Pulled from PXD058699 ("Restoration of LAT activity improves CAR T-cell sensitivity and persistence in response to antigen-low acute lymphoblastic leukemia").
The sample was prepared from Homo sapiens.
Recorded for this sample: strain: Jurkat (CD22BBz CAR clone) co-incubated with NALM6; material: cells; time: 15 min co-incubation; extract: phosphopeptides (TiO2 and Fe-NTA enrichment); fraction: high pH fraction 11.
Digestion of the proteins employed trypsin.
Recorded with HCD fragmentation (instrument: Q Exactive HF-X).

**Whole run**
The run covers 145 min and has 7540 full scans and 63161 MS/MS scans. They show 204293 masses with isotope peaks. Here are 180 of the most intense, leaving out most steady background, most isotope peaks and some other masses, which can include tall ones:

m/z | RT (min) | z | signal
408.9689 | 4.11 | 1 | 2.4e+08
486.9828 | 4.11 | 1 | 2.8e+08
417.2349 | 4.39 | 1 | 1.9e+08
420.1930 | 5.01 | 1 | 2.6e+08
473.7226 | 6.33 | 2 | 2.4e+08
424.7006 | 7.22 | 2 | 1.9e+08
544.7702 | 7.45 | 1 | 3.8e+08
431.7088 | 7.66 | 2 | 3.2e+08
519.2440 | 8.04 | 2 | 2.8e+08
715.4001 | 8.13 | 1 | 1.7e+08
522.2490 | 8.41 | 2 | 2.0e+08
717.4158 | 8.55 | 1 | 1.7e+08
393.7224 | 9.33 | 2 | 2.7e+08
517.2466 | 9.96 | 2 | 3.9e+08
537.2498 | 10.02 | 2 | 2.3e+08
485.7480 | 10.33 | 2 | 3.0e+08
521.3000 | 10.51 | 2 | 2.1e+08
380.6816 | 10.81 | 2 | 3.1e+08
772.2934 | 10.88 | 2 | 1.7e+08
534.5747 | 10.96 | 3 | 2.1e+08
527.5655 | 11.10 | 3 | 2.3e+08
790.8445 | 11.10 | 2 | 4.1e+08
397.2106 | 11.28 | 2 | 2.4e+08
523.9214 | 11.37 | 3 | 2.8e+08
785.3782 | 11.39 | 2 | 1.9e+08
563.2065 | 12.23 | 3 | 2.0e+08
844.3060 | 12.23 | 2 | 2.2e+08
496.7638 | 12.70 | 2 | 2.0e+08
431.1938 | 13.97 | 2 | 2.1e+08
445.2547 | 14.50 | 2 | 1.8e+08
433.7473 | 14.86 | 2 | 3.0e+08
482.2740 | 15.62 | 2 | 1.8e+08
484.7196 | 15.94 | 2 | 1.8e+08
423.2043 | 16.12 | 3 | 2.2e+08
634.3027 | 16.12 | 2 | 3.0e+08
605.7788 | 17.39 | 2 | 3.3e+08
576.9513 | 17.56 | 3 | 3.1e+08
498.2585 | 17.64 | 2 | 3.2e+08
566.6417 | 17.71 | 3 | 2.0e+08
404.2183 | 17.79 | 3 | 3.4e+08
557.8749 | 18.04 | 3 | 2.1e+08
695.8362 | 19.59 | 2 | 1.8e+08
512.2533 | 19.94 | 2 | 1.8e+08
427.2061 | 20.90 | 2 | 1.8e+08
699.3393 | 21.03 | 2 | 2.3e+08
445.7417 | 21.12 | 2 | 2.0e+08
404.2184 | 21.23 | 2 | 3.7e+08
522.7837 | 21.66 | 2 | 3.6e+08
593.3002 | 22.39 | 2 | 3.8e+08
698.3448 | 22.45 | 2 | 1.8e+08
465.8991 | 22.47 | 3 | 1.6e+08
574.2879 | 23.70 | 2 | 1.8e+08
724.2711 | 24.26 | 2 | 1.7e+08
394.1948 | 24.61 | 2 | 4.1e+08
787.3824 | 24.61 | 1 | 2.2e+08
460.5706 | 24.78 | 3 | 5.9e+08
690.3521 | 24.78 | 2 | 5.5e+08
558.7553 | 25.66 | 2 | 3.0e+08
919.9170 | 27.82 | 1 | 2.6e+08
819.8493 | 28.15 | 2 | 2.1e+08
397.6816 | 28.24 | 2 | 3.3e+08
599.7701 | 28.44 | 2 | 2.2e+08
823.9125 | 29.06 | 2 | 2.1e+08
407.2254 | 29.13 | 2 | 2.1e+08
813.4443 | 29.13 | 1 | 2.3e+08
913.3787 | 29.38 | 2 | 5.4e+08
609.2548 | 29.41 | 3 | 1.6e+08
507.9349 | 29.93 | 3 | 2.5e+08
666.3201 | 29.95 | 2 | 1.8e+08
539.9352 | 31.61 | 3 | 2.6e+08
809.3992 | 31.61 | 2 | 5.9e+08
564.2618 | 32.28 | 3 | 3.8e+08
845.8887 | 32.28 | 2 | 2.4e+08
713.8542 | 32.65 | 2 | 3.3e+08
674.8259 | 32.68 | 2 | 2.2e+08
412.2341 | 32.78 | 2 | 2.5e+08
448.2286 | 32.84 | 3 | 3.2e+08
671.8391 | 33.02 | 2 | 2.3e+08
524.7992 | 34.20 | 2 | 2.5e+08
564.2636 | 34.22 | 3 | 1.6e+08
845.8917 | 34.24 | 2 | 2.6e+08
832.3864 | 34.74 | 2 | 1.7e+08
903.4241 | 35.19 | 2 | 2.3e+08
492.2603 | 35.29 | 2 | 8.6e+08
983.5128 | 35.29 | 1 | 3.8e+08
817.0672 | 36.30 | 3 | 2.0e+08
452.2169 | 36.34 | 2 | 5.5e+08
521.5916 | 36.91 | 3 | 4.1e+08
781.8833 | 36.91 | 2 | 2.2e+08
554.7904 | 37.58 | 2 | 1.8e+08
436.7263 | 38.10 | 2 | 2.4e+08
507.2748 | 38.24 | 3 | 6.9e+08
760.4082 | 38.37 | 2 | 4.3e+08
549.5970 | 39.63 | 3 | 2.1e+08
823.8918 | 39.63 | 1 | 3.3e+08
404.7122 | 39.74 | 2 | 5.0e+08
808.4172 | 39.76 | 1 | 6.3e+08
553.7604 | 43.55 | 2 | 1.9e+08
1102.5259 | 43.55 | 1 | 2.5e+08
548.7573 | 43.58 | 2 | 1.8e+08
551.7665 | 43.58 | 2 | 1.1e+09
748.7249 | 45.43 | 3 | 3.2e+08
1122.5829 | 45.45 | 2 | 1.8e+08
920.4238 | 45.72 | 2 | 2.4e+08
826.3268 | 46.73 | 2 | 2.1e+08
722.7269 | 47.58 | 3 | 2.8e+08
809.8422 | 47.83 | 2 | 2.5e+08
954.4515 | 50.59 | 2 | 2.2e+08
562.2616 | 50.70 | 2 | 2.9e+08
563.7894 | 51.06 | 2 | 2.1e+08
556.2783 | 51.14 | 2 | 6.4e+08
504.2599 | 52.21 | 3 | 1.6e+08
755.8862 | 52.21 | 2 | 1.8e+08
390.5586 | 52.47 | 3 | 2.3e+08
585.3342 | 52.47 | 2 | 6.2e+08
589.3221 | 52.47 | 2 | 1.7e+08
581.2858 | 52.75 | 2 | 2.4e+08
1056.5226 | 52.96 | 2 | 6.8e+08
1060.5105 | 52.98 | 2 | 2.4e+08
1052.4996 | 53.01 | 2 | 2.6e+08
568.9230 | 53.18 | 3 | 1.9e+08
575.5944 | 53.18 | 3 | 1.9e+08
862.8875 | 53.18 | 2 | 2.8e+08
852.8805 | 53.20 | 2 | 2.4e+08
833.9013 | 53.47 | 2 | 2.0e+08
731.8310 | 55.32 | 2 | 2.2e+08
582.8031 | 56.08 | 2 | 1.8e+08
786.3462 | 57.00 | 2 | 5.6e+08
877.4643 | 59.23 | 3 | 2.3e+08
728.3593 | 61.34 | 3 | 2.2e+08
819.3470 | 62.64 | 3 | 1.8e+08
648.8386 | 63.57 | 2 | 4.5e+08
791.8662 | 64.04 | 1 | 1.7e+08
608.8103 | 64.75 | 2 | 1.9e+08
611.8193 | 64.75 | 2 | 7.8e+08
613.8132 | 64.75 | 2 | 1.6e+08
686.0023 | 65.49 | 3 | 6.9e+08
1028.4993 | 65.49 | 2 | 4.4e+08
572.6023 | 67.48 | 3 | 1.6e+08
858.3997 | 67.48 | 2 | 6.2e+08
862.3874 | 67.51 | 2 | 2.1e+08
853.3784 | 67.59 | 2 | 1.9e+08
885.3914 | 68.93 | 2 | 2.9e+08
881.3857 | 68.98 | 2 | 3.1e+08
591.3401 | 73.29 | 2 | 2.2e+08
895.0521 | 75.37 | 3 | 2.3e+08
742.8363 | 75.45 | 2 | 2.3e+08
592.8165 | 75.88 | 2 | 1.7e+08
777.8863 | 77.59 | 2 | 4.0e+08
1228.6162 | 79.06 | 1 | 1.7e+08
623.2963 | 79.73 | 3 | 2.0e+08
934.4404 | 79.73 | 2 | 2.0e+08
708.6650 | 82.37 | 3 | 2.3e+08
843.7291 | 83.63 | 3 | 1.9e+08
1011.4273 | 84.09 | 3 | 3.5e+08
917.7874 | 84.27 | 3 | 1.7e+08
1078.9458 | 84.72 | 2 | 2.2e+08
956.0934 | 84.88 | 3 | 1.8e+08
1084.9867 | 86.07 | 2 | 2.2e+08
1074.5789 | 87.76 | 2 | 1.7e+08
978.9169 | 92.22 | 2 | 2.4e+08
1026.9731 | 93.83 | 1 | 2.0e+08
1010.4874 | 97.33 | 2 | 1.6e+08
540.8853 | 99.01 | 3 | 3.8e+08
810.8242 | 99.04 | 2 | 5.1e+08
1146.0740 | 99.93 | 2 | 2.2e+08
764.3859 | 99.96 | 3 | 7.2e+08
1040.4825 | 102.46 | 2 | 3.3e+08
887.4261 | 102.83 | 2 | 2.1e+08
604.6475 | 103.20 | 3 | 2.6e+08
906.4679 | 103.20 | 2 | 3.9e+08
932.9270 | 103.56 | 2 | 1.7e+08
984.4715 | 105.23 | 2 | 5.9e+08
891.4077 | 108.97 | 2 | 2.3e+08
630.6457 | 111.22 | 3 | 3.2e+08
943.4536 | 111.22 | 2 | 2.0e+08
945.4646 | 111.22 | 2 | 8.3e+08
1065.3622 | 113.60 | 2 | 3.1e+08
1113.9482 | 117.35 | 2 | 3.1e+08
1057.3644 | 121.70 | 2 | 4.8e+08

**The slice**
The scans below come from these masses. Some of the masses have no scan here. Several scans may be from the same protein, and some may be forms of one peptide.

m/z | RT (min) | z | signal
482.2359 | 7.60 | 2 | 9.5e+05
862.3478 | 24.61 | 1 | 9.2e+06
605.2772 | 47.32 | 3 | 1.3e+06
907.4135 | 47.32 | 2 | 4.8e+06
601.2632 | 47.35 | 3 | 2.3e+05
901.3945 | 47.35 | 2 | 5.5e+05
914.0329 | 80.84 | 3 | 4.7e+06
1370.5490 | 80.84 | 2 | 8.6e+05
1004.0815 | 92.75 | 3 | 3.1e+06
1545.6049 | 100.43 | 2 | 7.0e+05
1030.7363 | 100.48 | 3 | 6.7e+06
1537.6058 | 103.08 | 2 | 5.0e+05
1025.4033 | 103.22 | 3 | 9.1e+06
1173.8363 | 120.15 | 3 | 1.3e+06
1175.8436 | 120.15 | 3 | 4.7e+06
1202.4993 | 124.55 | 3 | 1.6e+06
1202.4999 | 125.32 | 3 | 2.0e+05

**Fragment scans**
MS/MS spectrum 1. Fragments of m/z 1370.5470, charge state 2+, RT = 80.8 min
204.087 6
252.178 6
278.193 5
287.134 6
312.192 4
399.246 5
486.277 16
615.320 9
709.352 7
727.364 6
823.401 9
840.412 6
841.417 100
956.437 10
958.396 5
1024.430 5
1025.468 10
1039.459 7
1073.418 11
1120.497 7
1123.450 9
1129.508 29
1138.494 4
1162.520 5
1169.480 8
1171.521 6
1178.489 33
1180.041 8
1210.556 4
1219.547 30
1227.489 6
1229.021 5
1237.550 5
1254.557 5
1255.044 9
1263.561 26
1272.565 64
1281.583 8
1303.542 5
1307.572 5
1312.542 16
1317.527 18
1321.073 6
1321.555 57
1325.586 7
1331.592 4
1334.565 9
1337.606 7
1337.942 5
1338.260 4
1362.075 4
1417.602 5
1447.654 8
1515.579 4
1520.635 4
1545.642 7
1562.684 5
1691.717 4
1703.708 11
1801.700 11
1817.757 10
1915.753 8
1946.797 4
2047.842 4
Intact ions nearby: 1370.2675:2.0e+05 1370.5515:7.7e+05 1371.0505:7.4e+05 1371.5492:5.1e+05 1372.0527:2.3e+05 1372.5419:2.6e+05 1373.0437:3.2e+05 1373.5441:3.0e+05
Fragment annotation: 252.178 y2; 287.134 b3; 312.192 int TPL; 399.246 y3; 486.277 y4; 615.320 y5; 709.352 b7-H2O; 727.364 b7; 823.401 y7-H2O; 841.417 y7; 956.437 y8; 1025.468 y9-H3PO4; 1073.418 y19-H3PO4++; 1123.450 y9; 1162.520 y10-H3PO4; 1178.489 y21-H3PO4++; 1210.556 b12-H3PO4; 1219.547 y11-H3PO4; 1227.489 y21++; 1229.021 y22-H3PO4++; 1317.527 y11; 1321.555 precursor-H3PO4++; 1325.586 b13-H3PO4; 1334.565 y12-H3PO4; 1447.654 y13-H3PO4; 1545.642 y13; 1562.684 y14-H3PO4; 1691.717 y15-H3PO4; 1801.700 b17-H3PO4; 1915.753 y17-H3PO4
Likeliest peptide: GQTPLTEGS(ph)EDLDGHS(ph)DPEESFAR(+6)
Match probability: 98%
From: Reticulophagy regulator 3 (RETREG3, Q86VR2)

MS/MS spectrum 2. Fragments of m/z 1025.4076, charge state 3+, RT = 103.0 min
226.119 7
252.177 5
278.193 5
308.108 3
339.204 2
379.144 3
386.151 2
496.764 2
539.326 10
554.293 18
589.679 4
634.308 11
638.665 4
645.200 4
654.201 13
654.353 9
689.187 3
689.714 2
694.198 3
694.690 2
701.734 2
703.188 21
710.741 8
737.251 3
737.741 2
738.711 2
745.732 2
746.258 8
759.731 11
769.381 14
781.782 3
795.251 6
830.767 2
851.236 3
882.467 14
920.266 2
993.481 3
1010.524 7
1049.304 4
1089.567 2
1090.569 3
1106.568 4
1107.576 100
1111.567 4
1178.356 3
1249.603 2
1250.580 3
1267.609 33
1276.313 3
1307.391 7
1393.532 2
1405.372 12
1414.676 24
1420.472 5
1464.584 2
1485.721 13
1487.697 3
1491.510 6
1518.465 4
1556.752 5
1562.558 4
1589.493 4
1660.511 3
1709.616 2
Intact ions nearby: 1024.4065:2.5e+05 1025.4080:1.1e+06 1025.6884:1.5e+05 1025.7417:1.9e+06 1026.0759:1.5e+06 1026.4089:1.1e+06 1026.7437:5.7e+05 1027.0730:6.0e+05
Fragment annotation: 226.119 int PQ; 252.177 y2; 308.108 int FC(cam); 339.204 int PQL; 379.144 int AFC(cam); 386.151 int C(cam)PQ; 496.764 y9-H2O++; 539.326 y5; 554.293 y10++; 589.679 b10-H3PO4++; 634.308 y11++; 638.665 b10++; 654.201 b11-H3PO4++; 654.353 y6; 703.188 b11++; 710.741 b12-H3PO4++; 746.258 b13-H3PO4++; 759.731 b12++; 769.381 y7; 781.782 b14-H3PO4++; 795.251 b13++; 830.767 b14++; 851.236 b7; 882.467 y8; 920.266 b8-H3PO4; 1010.524 y9; 1049.304 b9-H3PO4; 1089.567 y10-H2O; 1107.576 y10; 1178.356 b10-H3PO4; 1249.603 y11-H2O; 1250.580 y11-NH3; 1267.609 y11; 1307.391 b11-H3PO4; 1405.372 b11; 1414.676 y12; 1420.472 b12-H3PO4; 1485.721 y13; 1491.510 b13-H3PO4; 1518.465 b12; 1556.752 y14; 1562.558 b14-H3PO4; 1589.493 b13; 1709.616 b15-H3PO4
Likeliest peptide: AMDNHS(ph)DS(ph)EEELAAFC(cam)PQLDDSTVAR(+6)
Match probability: 99%
From: Reticulophagy regulator 3 (RETREG3, Q86VR2)

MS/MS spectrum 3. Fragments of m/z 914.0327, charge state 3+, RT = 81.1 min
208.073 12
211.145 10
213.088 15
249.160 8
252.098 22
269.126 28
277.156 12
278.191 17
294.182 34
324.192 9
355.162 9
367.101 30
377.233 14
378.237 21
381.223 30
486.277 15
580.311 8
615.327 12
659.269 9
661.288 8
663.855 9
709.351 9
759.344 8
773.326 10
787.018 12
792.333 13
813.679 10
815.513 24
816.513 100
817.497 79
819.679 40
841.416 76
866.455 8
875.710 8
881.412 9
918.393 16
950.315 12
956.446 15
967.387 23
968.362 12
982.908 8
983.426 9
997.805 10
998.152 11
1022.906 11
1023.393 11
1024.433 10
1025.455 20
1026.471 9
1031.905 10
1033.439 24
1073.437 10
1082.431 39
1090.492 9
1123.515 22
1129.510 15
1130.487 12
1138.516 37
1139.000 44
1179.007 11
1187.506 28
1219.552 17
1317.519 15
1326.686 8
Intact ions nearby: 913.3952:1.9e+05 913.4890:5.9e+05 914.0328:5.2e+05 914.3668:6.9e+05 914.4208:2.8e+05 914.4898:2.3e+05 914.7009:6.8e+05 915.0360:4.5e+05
Same neutral mass as scan 1, in a different charge state and at about the same time. A modification may sit on another residue here, which would move the fragments between the two sites. The peaks in common include scan 1's y4, y5, y7, y8 and y11.
Fragment annotation: 269.126 b3-H3PO4; 367.101 b3; 486.277 y4; 580.311 b6-H3PO4; 615.327 y5; 659.269 y11++; 661.288 int PEESFA; 709.351 b7-H3PO4; 773.326 y13++; 841.416 y7; 918.393 y17-H3PO4++; 956.446 y8; 967.387 y17++; 982.908 y18-H3PO4++; 1022.906 y18-H2O++; 1023.393 y18-NH3++; 1025.455 y9-H3PO4; 1031.905 y18++; 1033.439 y19-H3PO4++; 1073.437 y19-H2O++; 1082.431 y19++; 1138.516 y21-H3PO4++; 1187.506 y21++; 1219.552 y11-H3PO4; 1317.519 y11
Likeliest peptide: GQT(ph)PLTEGSEDLDGHS(ph)DPEESFAR(+6)
Match probability: 90%
From: Reticulophagy regulator 3 (RETREG3, Q86VR2)

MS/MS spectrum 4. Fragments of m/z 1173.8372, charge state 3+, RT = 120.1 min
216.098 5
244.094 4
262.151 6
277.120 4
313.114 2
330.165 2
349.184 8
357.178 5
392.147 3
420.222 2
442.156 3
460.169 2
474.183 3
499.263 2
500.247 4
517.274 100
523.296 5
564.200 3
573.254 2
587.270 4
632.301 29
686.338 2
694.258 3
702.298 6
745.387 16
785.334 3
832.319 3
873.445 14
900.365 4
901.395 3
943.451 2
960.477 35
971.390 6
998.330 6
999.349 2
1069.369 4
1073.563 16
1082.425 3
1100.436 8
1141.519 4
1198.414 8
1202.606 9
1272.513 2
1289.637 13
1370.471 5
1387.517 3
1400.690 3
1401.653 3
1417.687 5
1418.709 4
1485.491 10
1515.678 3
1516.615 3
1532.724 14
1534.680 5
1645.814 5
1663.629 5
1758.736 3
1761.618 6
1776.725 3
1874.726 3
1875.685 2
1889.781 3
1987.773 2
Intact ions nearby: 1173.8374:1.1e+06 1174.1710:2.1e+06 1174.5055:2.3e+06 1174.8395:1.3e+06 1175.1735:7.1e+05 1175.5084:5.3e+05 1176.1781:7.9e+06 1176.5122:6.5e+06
Fragment annotation: 216.098 int QS; 244.094 int DQ; 262.151 y2; 277.120 int FE; 330.165 int SEL; 349.184 y3; 357.178 int LDQ; 392.147 int DFE; 420.222 y4; 460.169 int DQSE; 474.183 b5; 499.263 y5-H2O; 500.247 y5-NH3; 517.274 y5; 587.270 b6; 632.301 y6; 702.298 b7; 745.387 y7; 785.334 b8-H3PO4; 873.445 y8; 900.365 b9-H3PO4; 943.451 y9-NH3; 960.477 y9; 971.390 b10-H3PO4; 998.330 b9; 1069.369 b10; 1073.563 y10; 1100.436 b11-H3PO4; 1198.414 b11; 1202.606 y11; 1289.637 y12; 1370.471 b13; 1387.517 b14-H3PO4; 1417.687 y13; 1485.491 b14; 1532.724 y14; 1645.814 y15; 1663.629 b16-H3PO4; 1761.618 b16; 1776.725 b17-H3PO4; 1889.781 b18-H3PO4; 1987.773 b18
Likeliest peptide: SPSSDLDT(ph)DAEGDDFELLDQSELSQLDPASSR
Match probability: 98%
From: Reticulophagy regulator 3 (RETREG3, Q86VR2)

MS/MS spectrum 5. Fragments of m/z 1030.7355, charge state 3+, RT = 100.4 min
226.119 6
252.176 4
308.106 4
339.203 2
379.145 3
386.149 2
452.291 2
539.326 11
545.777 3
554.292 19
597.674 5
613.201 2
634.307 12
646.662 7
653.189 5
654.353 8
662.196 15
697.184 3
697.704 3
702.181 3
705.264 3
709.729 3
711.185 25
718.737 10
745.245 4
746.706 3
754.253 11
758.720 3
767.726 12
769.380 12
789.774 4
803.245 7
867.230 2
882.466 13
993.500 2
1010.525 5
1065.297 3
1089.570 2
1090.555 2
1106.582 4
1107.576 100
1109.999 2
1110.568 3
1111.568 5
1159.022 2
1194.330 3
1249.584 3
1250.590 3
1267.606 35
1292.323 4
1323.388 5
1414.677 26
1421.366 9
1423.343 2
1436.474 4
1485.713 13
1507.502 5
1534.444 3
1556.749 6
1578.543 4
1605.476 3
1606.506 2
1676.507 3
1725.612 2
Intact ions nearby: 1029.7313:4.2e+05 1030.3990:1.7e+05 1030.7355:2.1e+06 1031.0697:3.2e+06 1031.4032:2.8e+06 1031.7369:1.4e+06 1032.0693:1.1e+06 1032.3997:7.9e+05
Against scan 2, the neutral mass is about 15.98 Da heavier. Recurring here: that scan's y9, y10, y10++, y11, y11++, y12, y13 and y14. Moved by the same mass, divided by the ion's charge: scan 2's b7 to 867.230, b10++ to 646.662, b11 to 1421.366, b11++ to 711.185, b12 to 1534.444.
Fragment annotation: 226.119 int PQ; 252.176 y2; 308.106 int FC(cam); 339.203 int PQL; 379.145 int AFC(cam); 386.149 int C(cam)PQ; 452.291 y4; 539.326 y5; 545.777 y10-NH3++; 554.292 y10++; 597.674 b10-H3PO4++; 634.307 y11++; 646.662 b10++; 654.353 y6; 662.196 b11-H3PO4++; 702.181 b11-H2O++; 711.185 b11++; 718.737 b12-H3PO4++; 754.253 b13-H3PO4++; 758.720 b12-H2O++; 767.726 b12++; 769.380 y7; 789.774 b14-H3PO4++; 803.245 b13++; 867.230 b7; 882.466 y8; 993.500 y9-NH3; 1010.525 y9; 1065.297 b9-H3PO4; 1089.570 y10-H2O; 1090.555 y10-NH3; 1107.576 y10; 1249.584 y11-H2O; 1250.590 y11-NH3; 1267.606 y11; 1292.323 b10; 1323.388 b11-H3PO4; 1414.677 y12; 1421.366 b11; 1436.474 b12-H3PO4; 1485.713 y13; 1507.502 b13-H3PO4; 1534.444 b12; 1556.749 y14; 1578.543 b14-H3PO4; 1605.476 b13; 1676.507 b14; 1725.612 b15-H3PO4
Likeliest peptide: AM(ox)DNHS(ph)DS(ph)EEELAAFC(cam)PQLDDSTVAR(+6)
Match probability: 99%
From: Reticulophagy regulator 3 (RETREG3, Q86VR2)

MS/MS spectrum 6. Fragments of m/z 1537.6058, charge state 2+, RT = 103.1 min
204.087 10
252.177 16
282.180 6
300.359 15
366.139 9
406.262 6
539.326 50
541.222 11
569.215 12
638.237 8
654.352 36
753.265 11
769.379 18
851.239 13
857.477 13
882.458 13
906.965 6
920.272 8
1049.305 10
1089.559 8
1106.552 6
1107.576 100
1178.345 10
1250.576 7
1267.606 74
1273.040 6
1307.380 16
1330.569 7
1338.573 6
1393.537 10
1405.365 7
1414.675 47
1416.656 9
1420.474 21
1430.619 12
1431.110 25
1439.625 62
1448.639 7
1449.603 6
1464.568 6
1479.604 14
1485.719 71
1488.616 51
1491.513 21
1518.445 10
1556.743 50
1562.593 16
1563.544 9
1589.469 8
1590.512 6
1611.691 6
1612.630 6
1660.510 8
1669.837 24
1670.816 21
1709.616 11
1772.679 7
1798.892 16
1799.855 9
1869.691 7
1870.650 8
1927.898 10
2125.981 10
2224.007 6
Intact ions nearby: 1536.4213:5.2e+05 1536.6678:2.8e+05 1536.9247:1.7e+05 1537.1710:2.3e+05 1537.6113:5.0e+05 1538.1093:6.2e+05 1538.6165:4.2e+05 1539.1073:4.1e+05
The same neutral mass as scan 2, in a different charge state and at about the same time. Recurring here: scan 2's y6, y7, y8, y10, y11, y12, y13 and y14.
Fragment annotation: 252.177 y2; 539.326 y5; 541.222 a5; 569.215 b5; 638.237 b6-H3PO4; 654.352 y6; 753.265 b7-H3PO4; 769.379 y7; 851.239 b7; 882.458 y8; 920.272 b8-H3PO4; 1049.305 b9-H3PO4; 1089.559 y10-H2O; 1107.576 y10; 1178.345 b10-H3PO4; 1250.576 y11-NH3; 1267.606 y11; 1273.040 y22-H3PO4++; 1307.380 b11-H3PO4; 1405.365 b11; 1414.675 y12; 1420.474 b12-H3PO4; 1485.719 y13; 1488.616 precursor-H3PO4++; 1491.513 b13-H3PO4; 1518.445 b12; 1556.743 y14; 1660.510 b14; 1669.837 y15; 1709.616 b15-H3PO4; 1798.892 y16; 1927.898 y17; 2125.981 y19-H3PO4
Likeliest peptide: AMDNHS(ph)DS(ph)EEELAAFC(cam)PQLDDSTVAR(+6)
Match probability: 99%
From: Reticulophagy regulator 3 (RETREG3, Q86VR2)

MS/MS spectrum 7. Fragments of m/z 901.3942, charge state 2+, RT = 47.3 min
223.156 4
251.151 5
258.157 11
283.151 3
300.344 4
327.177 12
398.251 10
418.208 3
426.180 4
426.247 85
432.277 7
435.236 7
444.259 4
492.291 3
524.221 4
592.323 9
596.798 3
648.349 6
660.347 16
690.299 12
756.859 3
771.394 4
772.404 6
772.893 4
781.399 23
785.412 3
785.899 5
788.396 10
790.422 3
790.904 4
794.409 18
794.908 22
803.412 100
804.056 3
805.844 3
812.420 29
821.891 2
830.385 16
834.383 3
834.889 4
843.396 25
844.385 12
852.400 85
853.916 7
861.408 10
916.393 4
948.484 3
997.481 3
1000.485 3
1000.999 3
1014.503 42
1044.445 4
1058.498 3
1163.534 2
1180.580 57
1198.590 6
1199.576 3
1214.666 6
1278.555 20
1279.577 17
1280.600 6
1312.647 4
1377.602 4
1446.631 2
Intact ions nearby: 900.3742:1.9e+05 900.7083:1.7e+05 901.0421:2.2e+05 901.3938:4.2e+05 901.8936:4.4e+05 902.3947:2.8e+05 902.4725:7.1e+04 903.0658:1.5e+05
Fragment annotation: 258.157 b2; 327.177 b3-H3PO4; 418.208 y3-NH3; 426.247 b4-H3PO4; 435.236 y3; 524.221 b4; 660.347 y5; 690.299 b6-H3PO4; 788.396 y6; 852.400 precursor-H3PO4++; 916.393 b8-H3PO4; 997.481 y8-NH3; 1014.503 y8; 1044.445 b9-H3PO4; 1180.580 y10-H3PO4; 1278.555 y10; 1446.631 y12-H3PO4
Likeliest peptide: RTS(ph)VPS(ph)PEQPQPYR
Match probability: 95%
From: DENN domain-containing protein 1A (DENND1A, Q8TEH3)

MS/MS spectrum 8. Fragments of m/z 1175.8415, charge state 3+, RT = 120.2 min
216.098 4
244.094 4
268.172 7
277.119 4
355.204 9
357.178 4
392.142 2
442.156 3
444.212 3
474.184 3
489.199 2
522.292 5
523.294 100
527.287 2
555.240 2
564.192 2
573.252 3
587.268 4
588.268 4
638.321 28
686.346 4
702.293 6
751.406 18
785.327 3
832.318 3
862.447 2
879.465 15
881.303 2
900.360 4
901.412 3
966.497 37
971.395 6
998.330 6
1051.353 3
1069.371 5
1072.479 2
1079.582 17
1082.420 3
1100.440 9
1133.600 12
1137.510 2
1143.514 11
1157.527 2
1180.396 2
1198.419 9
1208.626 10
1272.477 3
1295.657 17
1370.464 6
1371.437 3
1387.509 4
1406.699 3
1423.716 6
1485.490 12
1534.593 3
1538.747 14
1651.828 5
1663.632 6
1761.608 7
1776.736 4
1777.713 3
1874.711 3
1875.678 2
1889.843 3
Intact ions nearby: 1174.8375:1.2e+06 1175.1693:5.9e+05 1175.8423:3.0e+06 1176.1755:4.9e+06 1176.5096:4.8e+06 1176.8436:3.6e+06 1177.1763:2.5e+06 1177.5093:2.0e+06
Against scan 4, the neutral mass is about 6.01 Da heavier. Recurring here: that scan's b6, b7, b9, b10, b11, b13, b14 and b16. Moved by the same mass: scan 4's y2 to 268.172, y3 to 355.204, y5 to 523.294, y6 to 638.321, y7 to 751.406.
Fragment annotation: 216.098 int QS; 244.094 int DQ; 268.172 y2; 277.119 int FE; 355.204 y3; 357.178 int LDQ; 444.212 int LDQS; 474.184 b5; 523.294 y5; 587.268 b6; 638.321 y6; 702.293 b7; 751.406 y7; 785.327 b8-H3PO4; 879.465 y8; 900.360 b9-H3PO4; 966.497 y9; 971.395 b10-H3PO4; 998.330 b9; 1069.371 b10; 1079.582 y10; 1100.440 b11-H3PO4; 1198.419 b11; 1208.626 y11; 1295.657 y12; 1370.464 b13; 1387.509 b14-H3PO4; 1406.699 y13-NH3; 1423.716 y13; 1485.490 b14; 1534.593 b15-H3PO4; 1538.747 y14; 1651.828 y15; 1663.632 b16-H3PO4; 1761.608 b16
Likeliest peptide: SPSSDLDT(ph)DAEGDDFELLDQSELSQLDPASSR(+6)
Match probability: 98%
From: Reticulophagy regulator 3 (RETREG3, Q86VR2)

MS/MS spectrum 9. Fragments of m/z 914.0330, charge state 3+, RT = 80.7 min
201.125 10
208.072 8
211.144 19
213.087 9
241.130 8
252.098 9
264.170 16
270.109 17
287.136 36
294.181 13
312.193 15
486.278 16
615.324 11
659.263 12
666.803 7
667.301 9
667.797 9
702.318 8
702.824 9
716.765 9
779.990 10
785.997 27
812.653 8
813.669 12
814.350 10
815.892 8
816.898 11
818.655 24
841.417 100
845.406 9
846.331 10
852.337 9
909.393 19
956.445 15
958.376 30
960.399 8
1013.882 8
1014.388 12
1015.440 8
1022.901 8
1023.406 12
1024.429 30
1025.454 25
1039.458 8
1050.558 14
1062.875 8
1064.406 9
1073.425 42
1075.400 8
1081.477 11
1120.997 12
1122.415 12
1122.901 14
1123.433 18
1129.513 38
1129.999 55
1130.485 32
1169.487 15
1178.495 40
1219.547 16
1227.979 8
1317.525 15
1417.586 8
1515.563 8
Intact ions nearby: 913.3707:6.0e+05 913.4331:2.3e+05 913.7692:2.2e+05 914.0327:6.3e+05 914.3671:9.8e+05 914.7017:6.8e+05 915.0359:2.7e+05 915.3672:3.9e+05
The same precursor as scan 3 and at about the same time. A modification may sit on another residue here, which would move the fragments between the two sites. The peaks in common include scan 3's y4, y5, y7, y8, y11 and y11++.
Fragment annotation: 211.144 int PL; 213.087 int DP; 270.109 b3-NH3; 287.136 b3; 294.181 int TPL-H2O; 312.193 int TPL; 486.278 y4; 615.324 y5; 659.263 y11++; 667.797 y12-H3PO4++; 818.655 y21+++; 841.417 y7; 852.337 y22+++; 956.445 y8; 958.376 y17-H3PO4++; 1014.388 b19-H3PO4++; 1022.901 y18-H3PO4++; 1023.406 y18-H3PO4++ M+1; 1025.454 y9-H3PO4; 1062.875 y18-H2O++; 1073.425 y19-H3PO4++; 1122.415 y19++; 1123.433 y9; 1178.495 y21-H3PO4++; 1219.547 y11-H3PO4; 1317.525 y11
Likeliest peptide: GQTPLTEGS(ph)EDLDGHS(ph)DPEESFAR(+6)
Match probability: 90%
From: Reticulophagy regulator 3 (RETREG3, Q86VR2)

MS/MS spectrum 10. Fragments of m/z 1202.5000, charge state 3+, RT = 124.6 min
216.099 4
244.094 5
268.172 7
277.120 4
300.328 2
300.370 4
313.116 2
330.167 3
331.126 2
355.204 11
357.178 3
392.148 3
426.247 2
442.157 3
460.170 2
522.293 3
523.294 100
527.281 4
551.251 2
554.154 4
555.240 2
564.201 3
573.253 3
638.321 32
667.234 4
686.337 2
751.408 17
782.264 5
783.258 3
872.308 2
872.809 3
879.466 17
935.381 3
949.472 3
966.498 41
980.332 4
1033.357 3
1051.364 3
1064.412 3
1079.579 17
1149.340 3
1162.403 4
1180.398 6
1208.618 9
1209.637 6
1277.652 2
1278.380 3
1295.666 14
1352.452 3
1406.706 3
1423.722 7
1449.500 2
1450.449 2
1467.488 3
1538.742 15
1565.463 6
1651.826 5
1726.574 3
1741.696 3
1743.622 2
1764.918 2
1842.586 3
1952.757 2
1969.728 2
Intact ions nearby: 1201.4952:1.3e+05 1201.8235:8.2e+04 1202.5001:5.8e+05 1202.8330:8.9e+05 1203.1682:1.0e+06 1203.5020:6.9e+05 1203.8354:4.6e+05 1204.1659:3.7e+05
Relative to scan 8, the neutral mass is about 79.98 Da heavier. Recurring here: scan 8's y8, y9, y10, y11, y12, y13, y14 and y15. Shifted by that mass: scan 8's b5 to 554.154, b6 to 667.234, b7 to 782.264, b10 to 1149.340, b11 to 1278.380.
Fragment annotation: 216.099 int QS; 244.094 int DQ; 268.172 y2; 277.120 int FE; 313.116 int DQS-H2O; 330.167 int SEL; 331.126 int DQS; 355.204 y3; 357.178 int LDQ; 392.148 int DFE; 426.247 y4; 460.170 int DQSE; 523.294 y5; 554.154 b5; 638.321 y6; 667.234 b6; 751.408 y7; 782.264 b7; 879.466 y8; 949.472 y9-NH3; 966.498 y9; 980.332 b9-H3PO4; 1051.364 b10-H3PO4; 1079.579 y10; 1149.340 b10; 1180.398 b11-H3PO4; 1208.618 y11; 1277.652 y12-H2O; 1278.380 b11; 1295.666 y12; 1352.452 b13-H3PO4; 1406.706 y13-NH3; 1423.722 y13; 1450.449 b13; 1467.488 b14-H3PO4; 1538.742 y14; 1565.463 b14; 1651.826 y15; 1764.918 y16
Likeliest peptide: S(ph)PSSDLDT(ph)DAEGDDFELLDQSELSQLDPASSR(+6)
Match probability: 70%
Other possibilities: SPS(ph)SDLDT(ph)DAEGDDFELLDQSELSQLDPASSR(+6) (confidence 15%); SPSS(ph)DLDT(ph)DAEGDDFELLDQSELSQLDPASSR(+6) (confidence 10%)
Positional isomers that this scan does not fully resolve.
From: Reticulophagy regulator 3 (RETREG3, Q86VR2)

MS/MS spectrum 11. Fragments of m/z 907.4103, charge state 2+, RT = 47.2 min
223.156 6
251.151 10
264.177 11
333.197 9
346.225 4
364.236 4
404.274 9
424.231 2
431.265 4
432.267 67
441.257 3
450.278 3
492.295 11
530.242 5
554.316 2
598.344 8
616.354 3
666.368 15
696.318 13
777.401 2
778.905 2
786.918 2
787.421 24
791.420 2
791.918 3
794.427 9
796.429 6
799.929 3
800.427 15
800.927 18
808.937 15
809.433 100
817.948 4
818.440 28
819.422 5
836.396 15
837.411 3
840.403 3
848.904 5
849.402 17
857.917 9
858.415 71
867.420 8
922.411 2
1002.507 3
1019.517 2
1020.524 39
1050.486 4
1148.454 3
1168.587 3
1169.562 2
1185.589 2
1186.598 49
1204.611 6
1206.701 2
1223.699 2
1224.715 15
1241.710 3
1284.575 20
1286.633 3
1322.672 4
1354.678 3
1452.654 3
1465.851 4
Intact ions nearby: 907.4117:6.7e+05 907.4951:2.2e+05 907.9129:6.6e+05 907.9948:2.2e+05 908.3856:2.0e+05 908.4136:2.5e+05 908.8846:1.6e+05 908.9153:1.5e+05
Fragment annotation: 264.177 b2; 333.197 b3-H3PO4; 424.231 y3-NH3; 432.267 b4-H3PO4; 441.257 y3; 530.242 b4; 666.368 y5; 696.318 b6-H3PO4; 777.401 y6-NH3; 794.427 y6; 858.415 precursor-H3PO4++; 922.411 b8-H3PO4; 1002.507 y8-H2O; 1020.524 y8; 1148.454 b9; 1186.598 y10-H3PO4; 1284.575 y10; 1452.654 y12-H3PO4
Likeliest peptide: R(+6)TS(ph)VPS(ph)PEQPQPYR(+6)
Match probability: 95%
From: DENN domain-containing protein 1A (DENND1A, Q8TEH3)

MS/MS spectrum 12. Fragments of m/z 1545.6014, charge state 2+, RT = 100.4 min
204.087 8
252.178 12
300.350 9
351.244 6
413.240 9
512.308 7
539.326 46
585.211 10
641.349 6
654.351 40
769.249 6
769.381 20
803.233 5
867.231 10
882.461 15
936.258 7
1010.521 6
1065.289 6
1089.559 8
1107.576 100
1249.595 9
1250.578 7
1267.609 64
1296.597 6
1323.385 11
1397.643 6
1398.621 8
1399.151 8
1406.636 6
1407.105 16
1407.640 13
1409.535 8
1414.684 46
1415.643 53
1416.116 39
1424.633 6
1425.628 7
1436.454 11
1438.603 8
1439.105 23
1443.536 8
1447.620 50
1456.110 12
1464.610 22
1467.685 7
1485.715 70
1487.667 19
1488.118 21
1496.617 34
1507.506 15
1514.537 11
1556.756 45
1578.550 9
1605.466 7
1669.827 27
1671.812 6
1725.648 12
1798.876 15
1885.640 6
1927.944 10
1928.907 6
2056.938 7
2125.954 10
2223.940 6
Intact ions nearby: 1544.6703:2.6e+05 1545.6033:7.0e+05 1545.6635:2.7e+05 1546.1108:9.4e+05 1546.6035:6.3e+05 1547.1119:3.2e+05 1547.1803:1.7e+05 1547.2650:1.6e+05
The same neutral mass as scan 5, at another charge and at about the same time. The peaks in common include scan 5's y7, y8, y9, y10, y11, y12, y13 and y14.
Fragment annotation: 252.178 y2; 351.244 y3; 539.326 y5; 585.211 b5; 654.351 y6; 769.249 b7-H3PO4; 769.381 y7; 803.233 b13++; 867.231 b7; 882.461 y8; 936.258 b8-H3PO4; 1010.521 y9; 1065.289 b9-H3PO4; 1089.559 y10-H2O; 1107.576 y10; 1249.595 y11-H2O; 1250.578 y11-NH3; 1267.609 y11; 1323.385 b11-H3PO4; 1397.643 y12-NH3; 1414.684 y12; 1436.454 b12-H3PO4; 1467.685 y13-H2O; 1485.715 y13; 1496.617 precursor-H3PO4++; 1507.506 b13-H3PO4; 1556.756 y14; 1578.550 b14-H3PO4; 1605.466 b13; 1669.827 y15; 1798.876 y16; 1885.640 b16-H3PO4; 1927.944 y17; 2056.938 y18; 2125.954 y19-H3PO4; 2223.940 y19
Likeliest peptide: AM(ox)DNHS(ph)DS(ph)EEELAAFC(cam)PQLDDSTVAR(+6)
Match probability: 99%
From: Reticulophagy regulator 3 (RETREG3, Q86VR2)

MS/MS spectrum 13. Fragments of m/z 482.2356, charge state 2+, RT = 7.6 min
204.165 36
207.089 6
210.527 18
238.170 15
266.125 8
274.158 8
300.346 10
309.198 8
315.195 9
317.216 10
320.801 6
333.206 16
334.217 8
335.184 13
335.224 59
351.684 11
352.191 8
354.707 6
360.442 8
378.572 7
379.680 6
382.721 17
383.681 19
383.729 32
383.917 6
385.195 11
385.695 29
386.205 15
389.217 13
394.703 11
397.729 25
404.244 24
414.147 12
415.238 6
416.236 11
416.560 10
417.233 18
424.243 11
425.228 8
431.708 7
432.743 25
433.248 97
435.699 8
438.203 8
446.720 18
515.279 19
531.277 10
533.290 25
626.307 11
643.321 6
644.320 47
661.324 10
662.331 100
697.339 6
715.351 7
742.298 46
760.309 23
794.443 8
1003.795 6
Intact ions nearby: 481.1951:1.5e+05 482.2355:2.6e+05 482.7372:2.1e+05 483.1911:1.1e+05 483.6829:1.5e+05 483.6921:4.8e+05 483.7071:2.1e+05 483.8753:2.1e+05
Fragment annotation: 204.165 b2; 238.170 y2; 315.195 b3-H2O; 317.216 y3-H2O; 333.206 b3; 335.224 y3; 397.729 y7-H3PO4++; 404.244 y4-H3PO4; 433.248 precursor-H3PO4++; 438.203 y7-NH3++; 446.720 y7++; 531.277 b5-H3PO4; 533.290 y5-H3PO4; 662.331 y6-H3PO4; 715.351 b7-H3PO4; 742.298 y6-H2O; 760.309 y6
Likeliest peptide: AK(+4)EES(ph)PSK(+4)
Match probability: 99%
From: Zinc finger protein AEBP2 (AEBP2, Q6ZN18)

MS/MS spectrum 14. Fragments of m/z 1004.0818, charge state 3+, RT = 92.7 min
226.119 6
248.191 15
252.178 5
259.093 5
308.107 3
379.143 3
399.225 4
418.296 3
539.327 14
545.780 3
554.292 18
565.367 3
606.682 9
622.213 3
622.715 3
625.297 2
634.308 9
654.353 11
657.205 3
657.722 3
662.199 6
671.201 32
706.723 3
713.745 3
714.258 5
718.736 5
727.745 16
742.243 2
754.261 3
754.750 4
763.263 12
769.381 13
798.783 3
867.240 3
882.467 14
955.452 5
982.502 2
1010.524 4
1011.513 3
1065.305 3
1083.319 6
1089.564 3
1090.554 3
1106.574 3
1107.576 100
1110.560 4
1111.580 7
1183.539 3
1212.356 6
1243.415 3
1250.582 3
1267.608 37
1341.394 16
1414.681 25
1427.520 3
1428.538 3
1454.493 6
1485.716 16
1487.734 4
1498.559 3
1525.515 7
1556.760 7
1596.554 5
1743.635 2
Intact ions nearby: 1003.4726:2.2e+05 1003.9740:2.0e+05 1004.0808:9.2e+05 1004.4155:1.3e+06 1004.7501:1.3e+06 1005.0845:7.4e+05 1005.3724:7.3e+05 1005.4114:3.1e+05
Relative to scan 5, this peptide measures about 79.96 Da lighter. Shared peaks include scan 5's y9, y10, y10++, y11, y11++, y12, y13 and y14. Shifted by that mass, divided by the ion's charge: that scan's b10 to 1212.356, b10++ to 606.682, b11 to 1341.394, b11++ to 671.201, b12 to 1454.493.
Fragment annotation: 226.119 int PQ; 252.178 y2; 259.093 int EE; 308.107 int FC(cam); 379.143 int AFC(cam); 539.327 y5; 545.780 y10-NH3++; 554.292 y10++; 606.682 b10++; 622.213 b11-H3PO4++; 622.715 b11-H3PO4++ M+1; 625.297 y11-H2O++; 634.308 y11++; 654.353 y6; 662.199 b11-H2O++; 671.201 b11++; 718.736 b12-H2O++; 727.745 b12++; 754.261 b13-H2O++; 754.750 b13-NH3++; 763.263 b13++; 769.381 y7; 798.783 b14++; 867.240 b7; 882.467 y8; 955.452 y17-H2O++; 1010.524 y9; 1065.305 b9-H2O; 1083.319 b9; 1089.564 y10-H2O; 1090.554 y10-NH3; 1107.576 y10; 1212.356 b10; 1243.415 b11-H3PO4; 1250.582 y11-NH3; 1267.608 y11; 1341.394 b11; 1414.681 y12; 1454.493 b12; 1485.716 y13; 1525.515 b13; 1556.760 y14; 1596.554 b14; 1743.635 b15
Likeliest peptide: AM(ox)DNHS(ph)DSEEELAAFC(cam)PQLDDSTVAR(+6)
Match probability: 95%
From: Reticulophagy regulator 3 (RETREG3, Q86VR2)

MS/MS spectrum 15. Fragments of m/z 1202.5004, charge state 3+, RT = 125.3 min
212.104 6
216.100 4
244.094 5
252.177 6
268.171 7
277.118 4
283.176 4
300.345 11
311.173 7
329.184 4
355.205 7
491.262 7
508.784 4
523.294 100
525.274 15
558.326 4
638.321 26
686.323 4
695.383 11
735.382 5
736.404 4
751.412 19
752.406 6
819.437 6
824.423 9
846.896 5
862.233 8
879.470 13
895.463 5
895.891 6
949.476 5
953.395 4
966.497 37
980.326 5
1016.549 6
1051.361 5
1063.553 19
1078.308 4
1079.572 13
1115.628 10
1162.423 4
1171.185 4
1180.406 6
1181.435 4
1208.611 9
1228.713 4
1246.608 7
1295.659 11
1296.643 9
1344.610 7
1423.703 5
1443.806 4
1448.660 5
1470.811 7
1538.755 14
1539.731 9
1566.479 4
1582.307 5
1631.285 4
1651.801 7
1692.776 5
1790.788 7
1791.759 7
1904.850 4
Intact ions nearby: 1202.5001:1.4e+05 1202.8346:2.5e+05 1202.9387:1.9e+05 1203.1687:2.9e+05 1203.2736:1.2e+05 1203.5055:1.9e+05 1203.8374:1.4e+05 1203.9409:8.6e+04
Fragment annotation: 216.100 int QS; 244.094 int DQ; 268.171 y2; 277.118 int FE; 311.173 int LSQ-H2O; 329.184 int LSQ; 355.205 y3; 523.294 y5; 638.321 y6; 751.412 y7; 862.233 b7; 879.470 y8; 949.476 y9-NH3; 966.497 y9; 980.326 b9-H3PO4; 1051.361 b10-H3PO4; 1078.308 b9; 1079.572 y10; 1180.406 b11-H3PO4; 1208.611 y11; 1295.659 y12; 1423.703 y13; 1538.755 y14; 1651.801 y15
Likeliest peptide: S(ph)PSS(ph)DLDTDAEGDDFELLDQSELSQLDPASSR(+6)
Match probability: 50%
Other possibilities: S(ph)PS(ph)SDLDTDAEGDDFELLDQSELSQLDPASSR(+6) (confidence 40%); SPS(ph)S(ph)DLDTDAEGDDFELLDQSELSQLDPASSR(+6) (confidence 5%)
Positional isomers that this scan does not fully resolve.
From: Reticulophagy regulator 3 (RETREG3, Q86VR2)

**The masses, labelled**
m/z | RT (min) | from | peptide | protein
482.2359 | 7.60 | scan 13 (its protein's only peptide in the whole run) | AK(+4)EES(ph)PSK(+4) | AEBP2 (rests on one peptide)
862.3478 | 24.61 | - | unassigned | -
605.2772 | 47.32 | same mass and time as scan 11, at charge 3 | R(+6)TS(ph)VPS(ph)PEQPQPYR(+6) | DENND1A
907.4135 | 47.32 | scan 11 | R(+6)TS(ph)VPS(ph)PEQPQPYR(+6) | DENND1A
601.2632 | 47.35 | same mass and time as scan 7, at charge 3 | RTS(ph)VPS(ph)PEQPQPYR | DENND1A
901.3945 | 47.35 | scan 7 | RTS(ph)VPS(ph)PEQPQPYR | DENND1A
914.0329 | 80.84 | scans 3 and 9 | GQT(ph)PLTEGSEDLDGHS(ph)DPEESFAR(+6) | RETREG3
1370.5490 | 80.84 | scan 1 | GQTPLTEGS(ph)EDLDGHS(ph)DPEESFAR(+6) | RETREG3
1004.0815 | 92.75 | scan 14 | AM(ox)DNHS(ph)DSEEELAAFC(cam)PQLDDSTVAR(+6) | RETREG3
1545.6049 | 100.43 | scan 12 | AM(ox)DNHS(ph)DS(ph)EEELAAFC(cam)PQLDDSTVAR(+6) | RETREG3
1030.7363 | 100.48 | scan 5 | AM(ox)DNHS(ph)DS(ph)EEELAAFC(cam)PQLDDSTVAR(+6) | RETREG3
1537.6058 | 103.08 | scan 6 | AMDNHS(ph)DS(ph)EEELAAFC(cam)PQLDDSTVAR(+6) | RETREG3
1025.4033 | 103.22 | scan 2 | AMDNHS(ph)DS(ph)EEELAAFC(cam)PQLDDSTVAR(+6) | RETREG3
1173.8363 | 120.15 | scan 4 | SPSSDLDT(ph)DAEGDDFELLDQSELSQLDPASSR | RETREG3
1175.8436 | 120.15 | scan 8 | SPSSDLDT(ph)DAEGDDFELLDQSELSQLDPASSR(+6) | RETREG3
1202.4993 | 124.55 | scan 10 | S(ph)PSSDLDT(ph)DAEGDDFELLDQSELSQLDPASSR(+6) (site uncertain) | RETREG3
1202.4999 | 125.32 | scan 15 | S(ph)PSS(ph)DLDTDAEGDDFELLDQSELSQLDPASSR(+6) (site uncertain) | RETREG3

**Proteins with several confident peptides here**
- Scans 1, 2, 3, 4, 5, 6, 8, 9, 10, 12, 14 and 15: 3 peptides of Reticulophagy regulator 3 (RETREG3, Q86VR2). These scans cover residues 253-278, 305-328 and 433-464 of its 466 residues.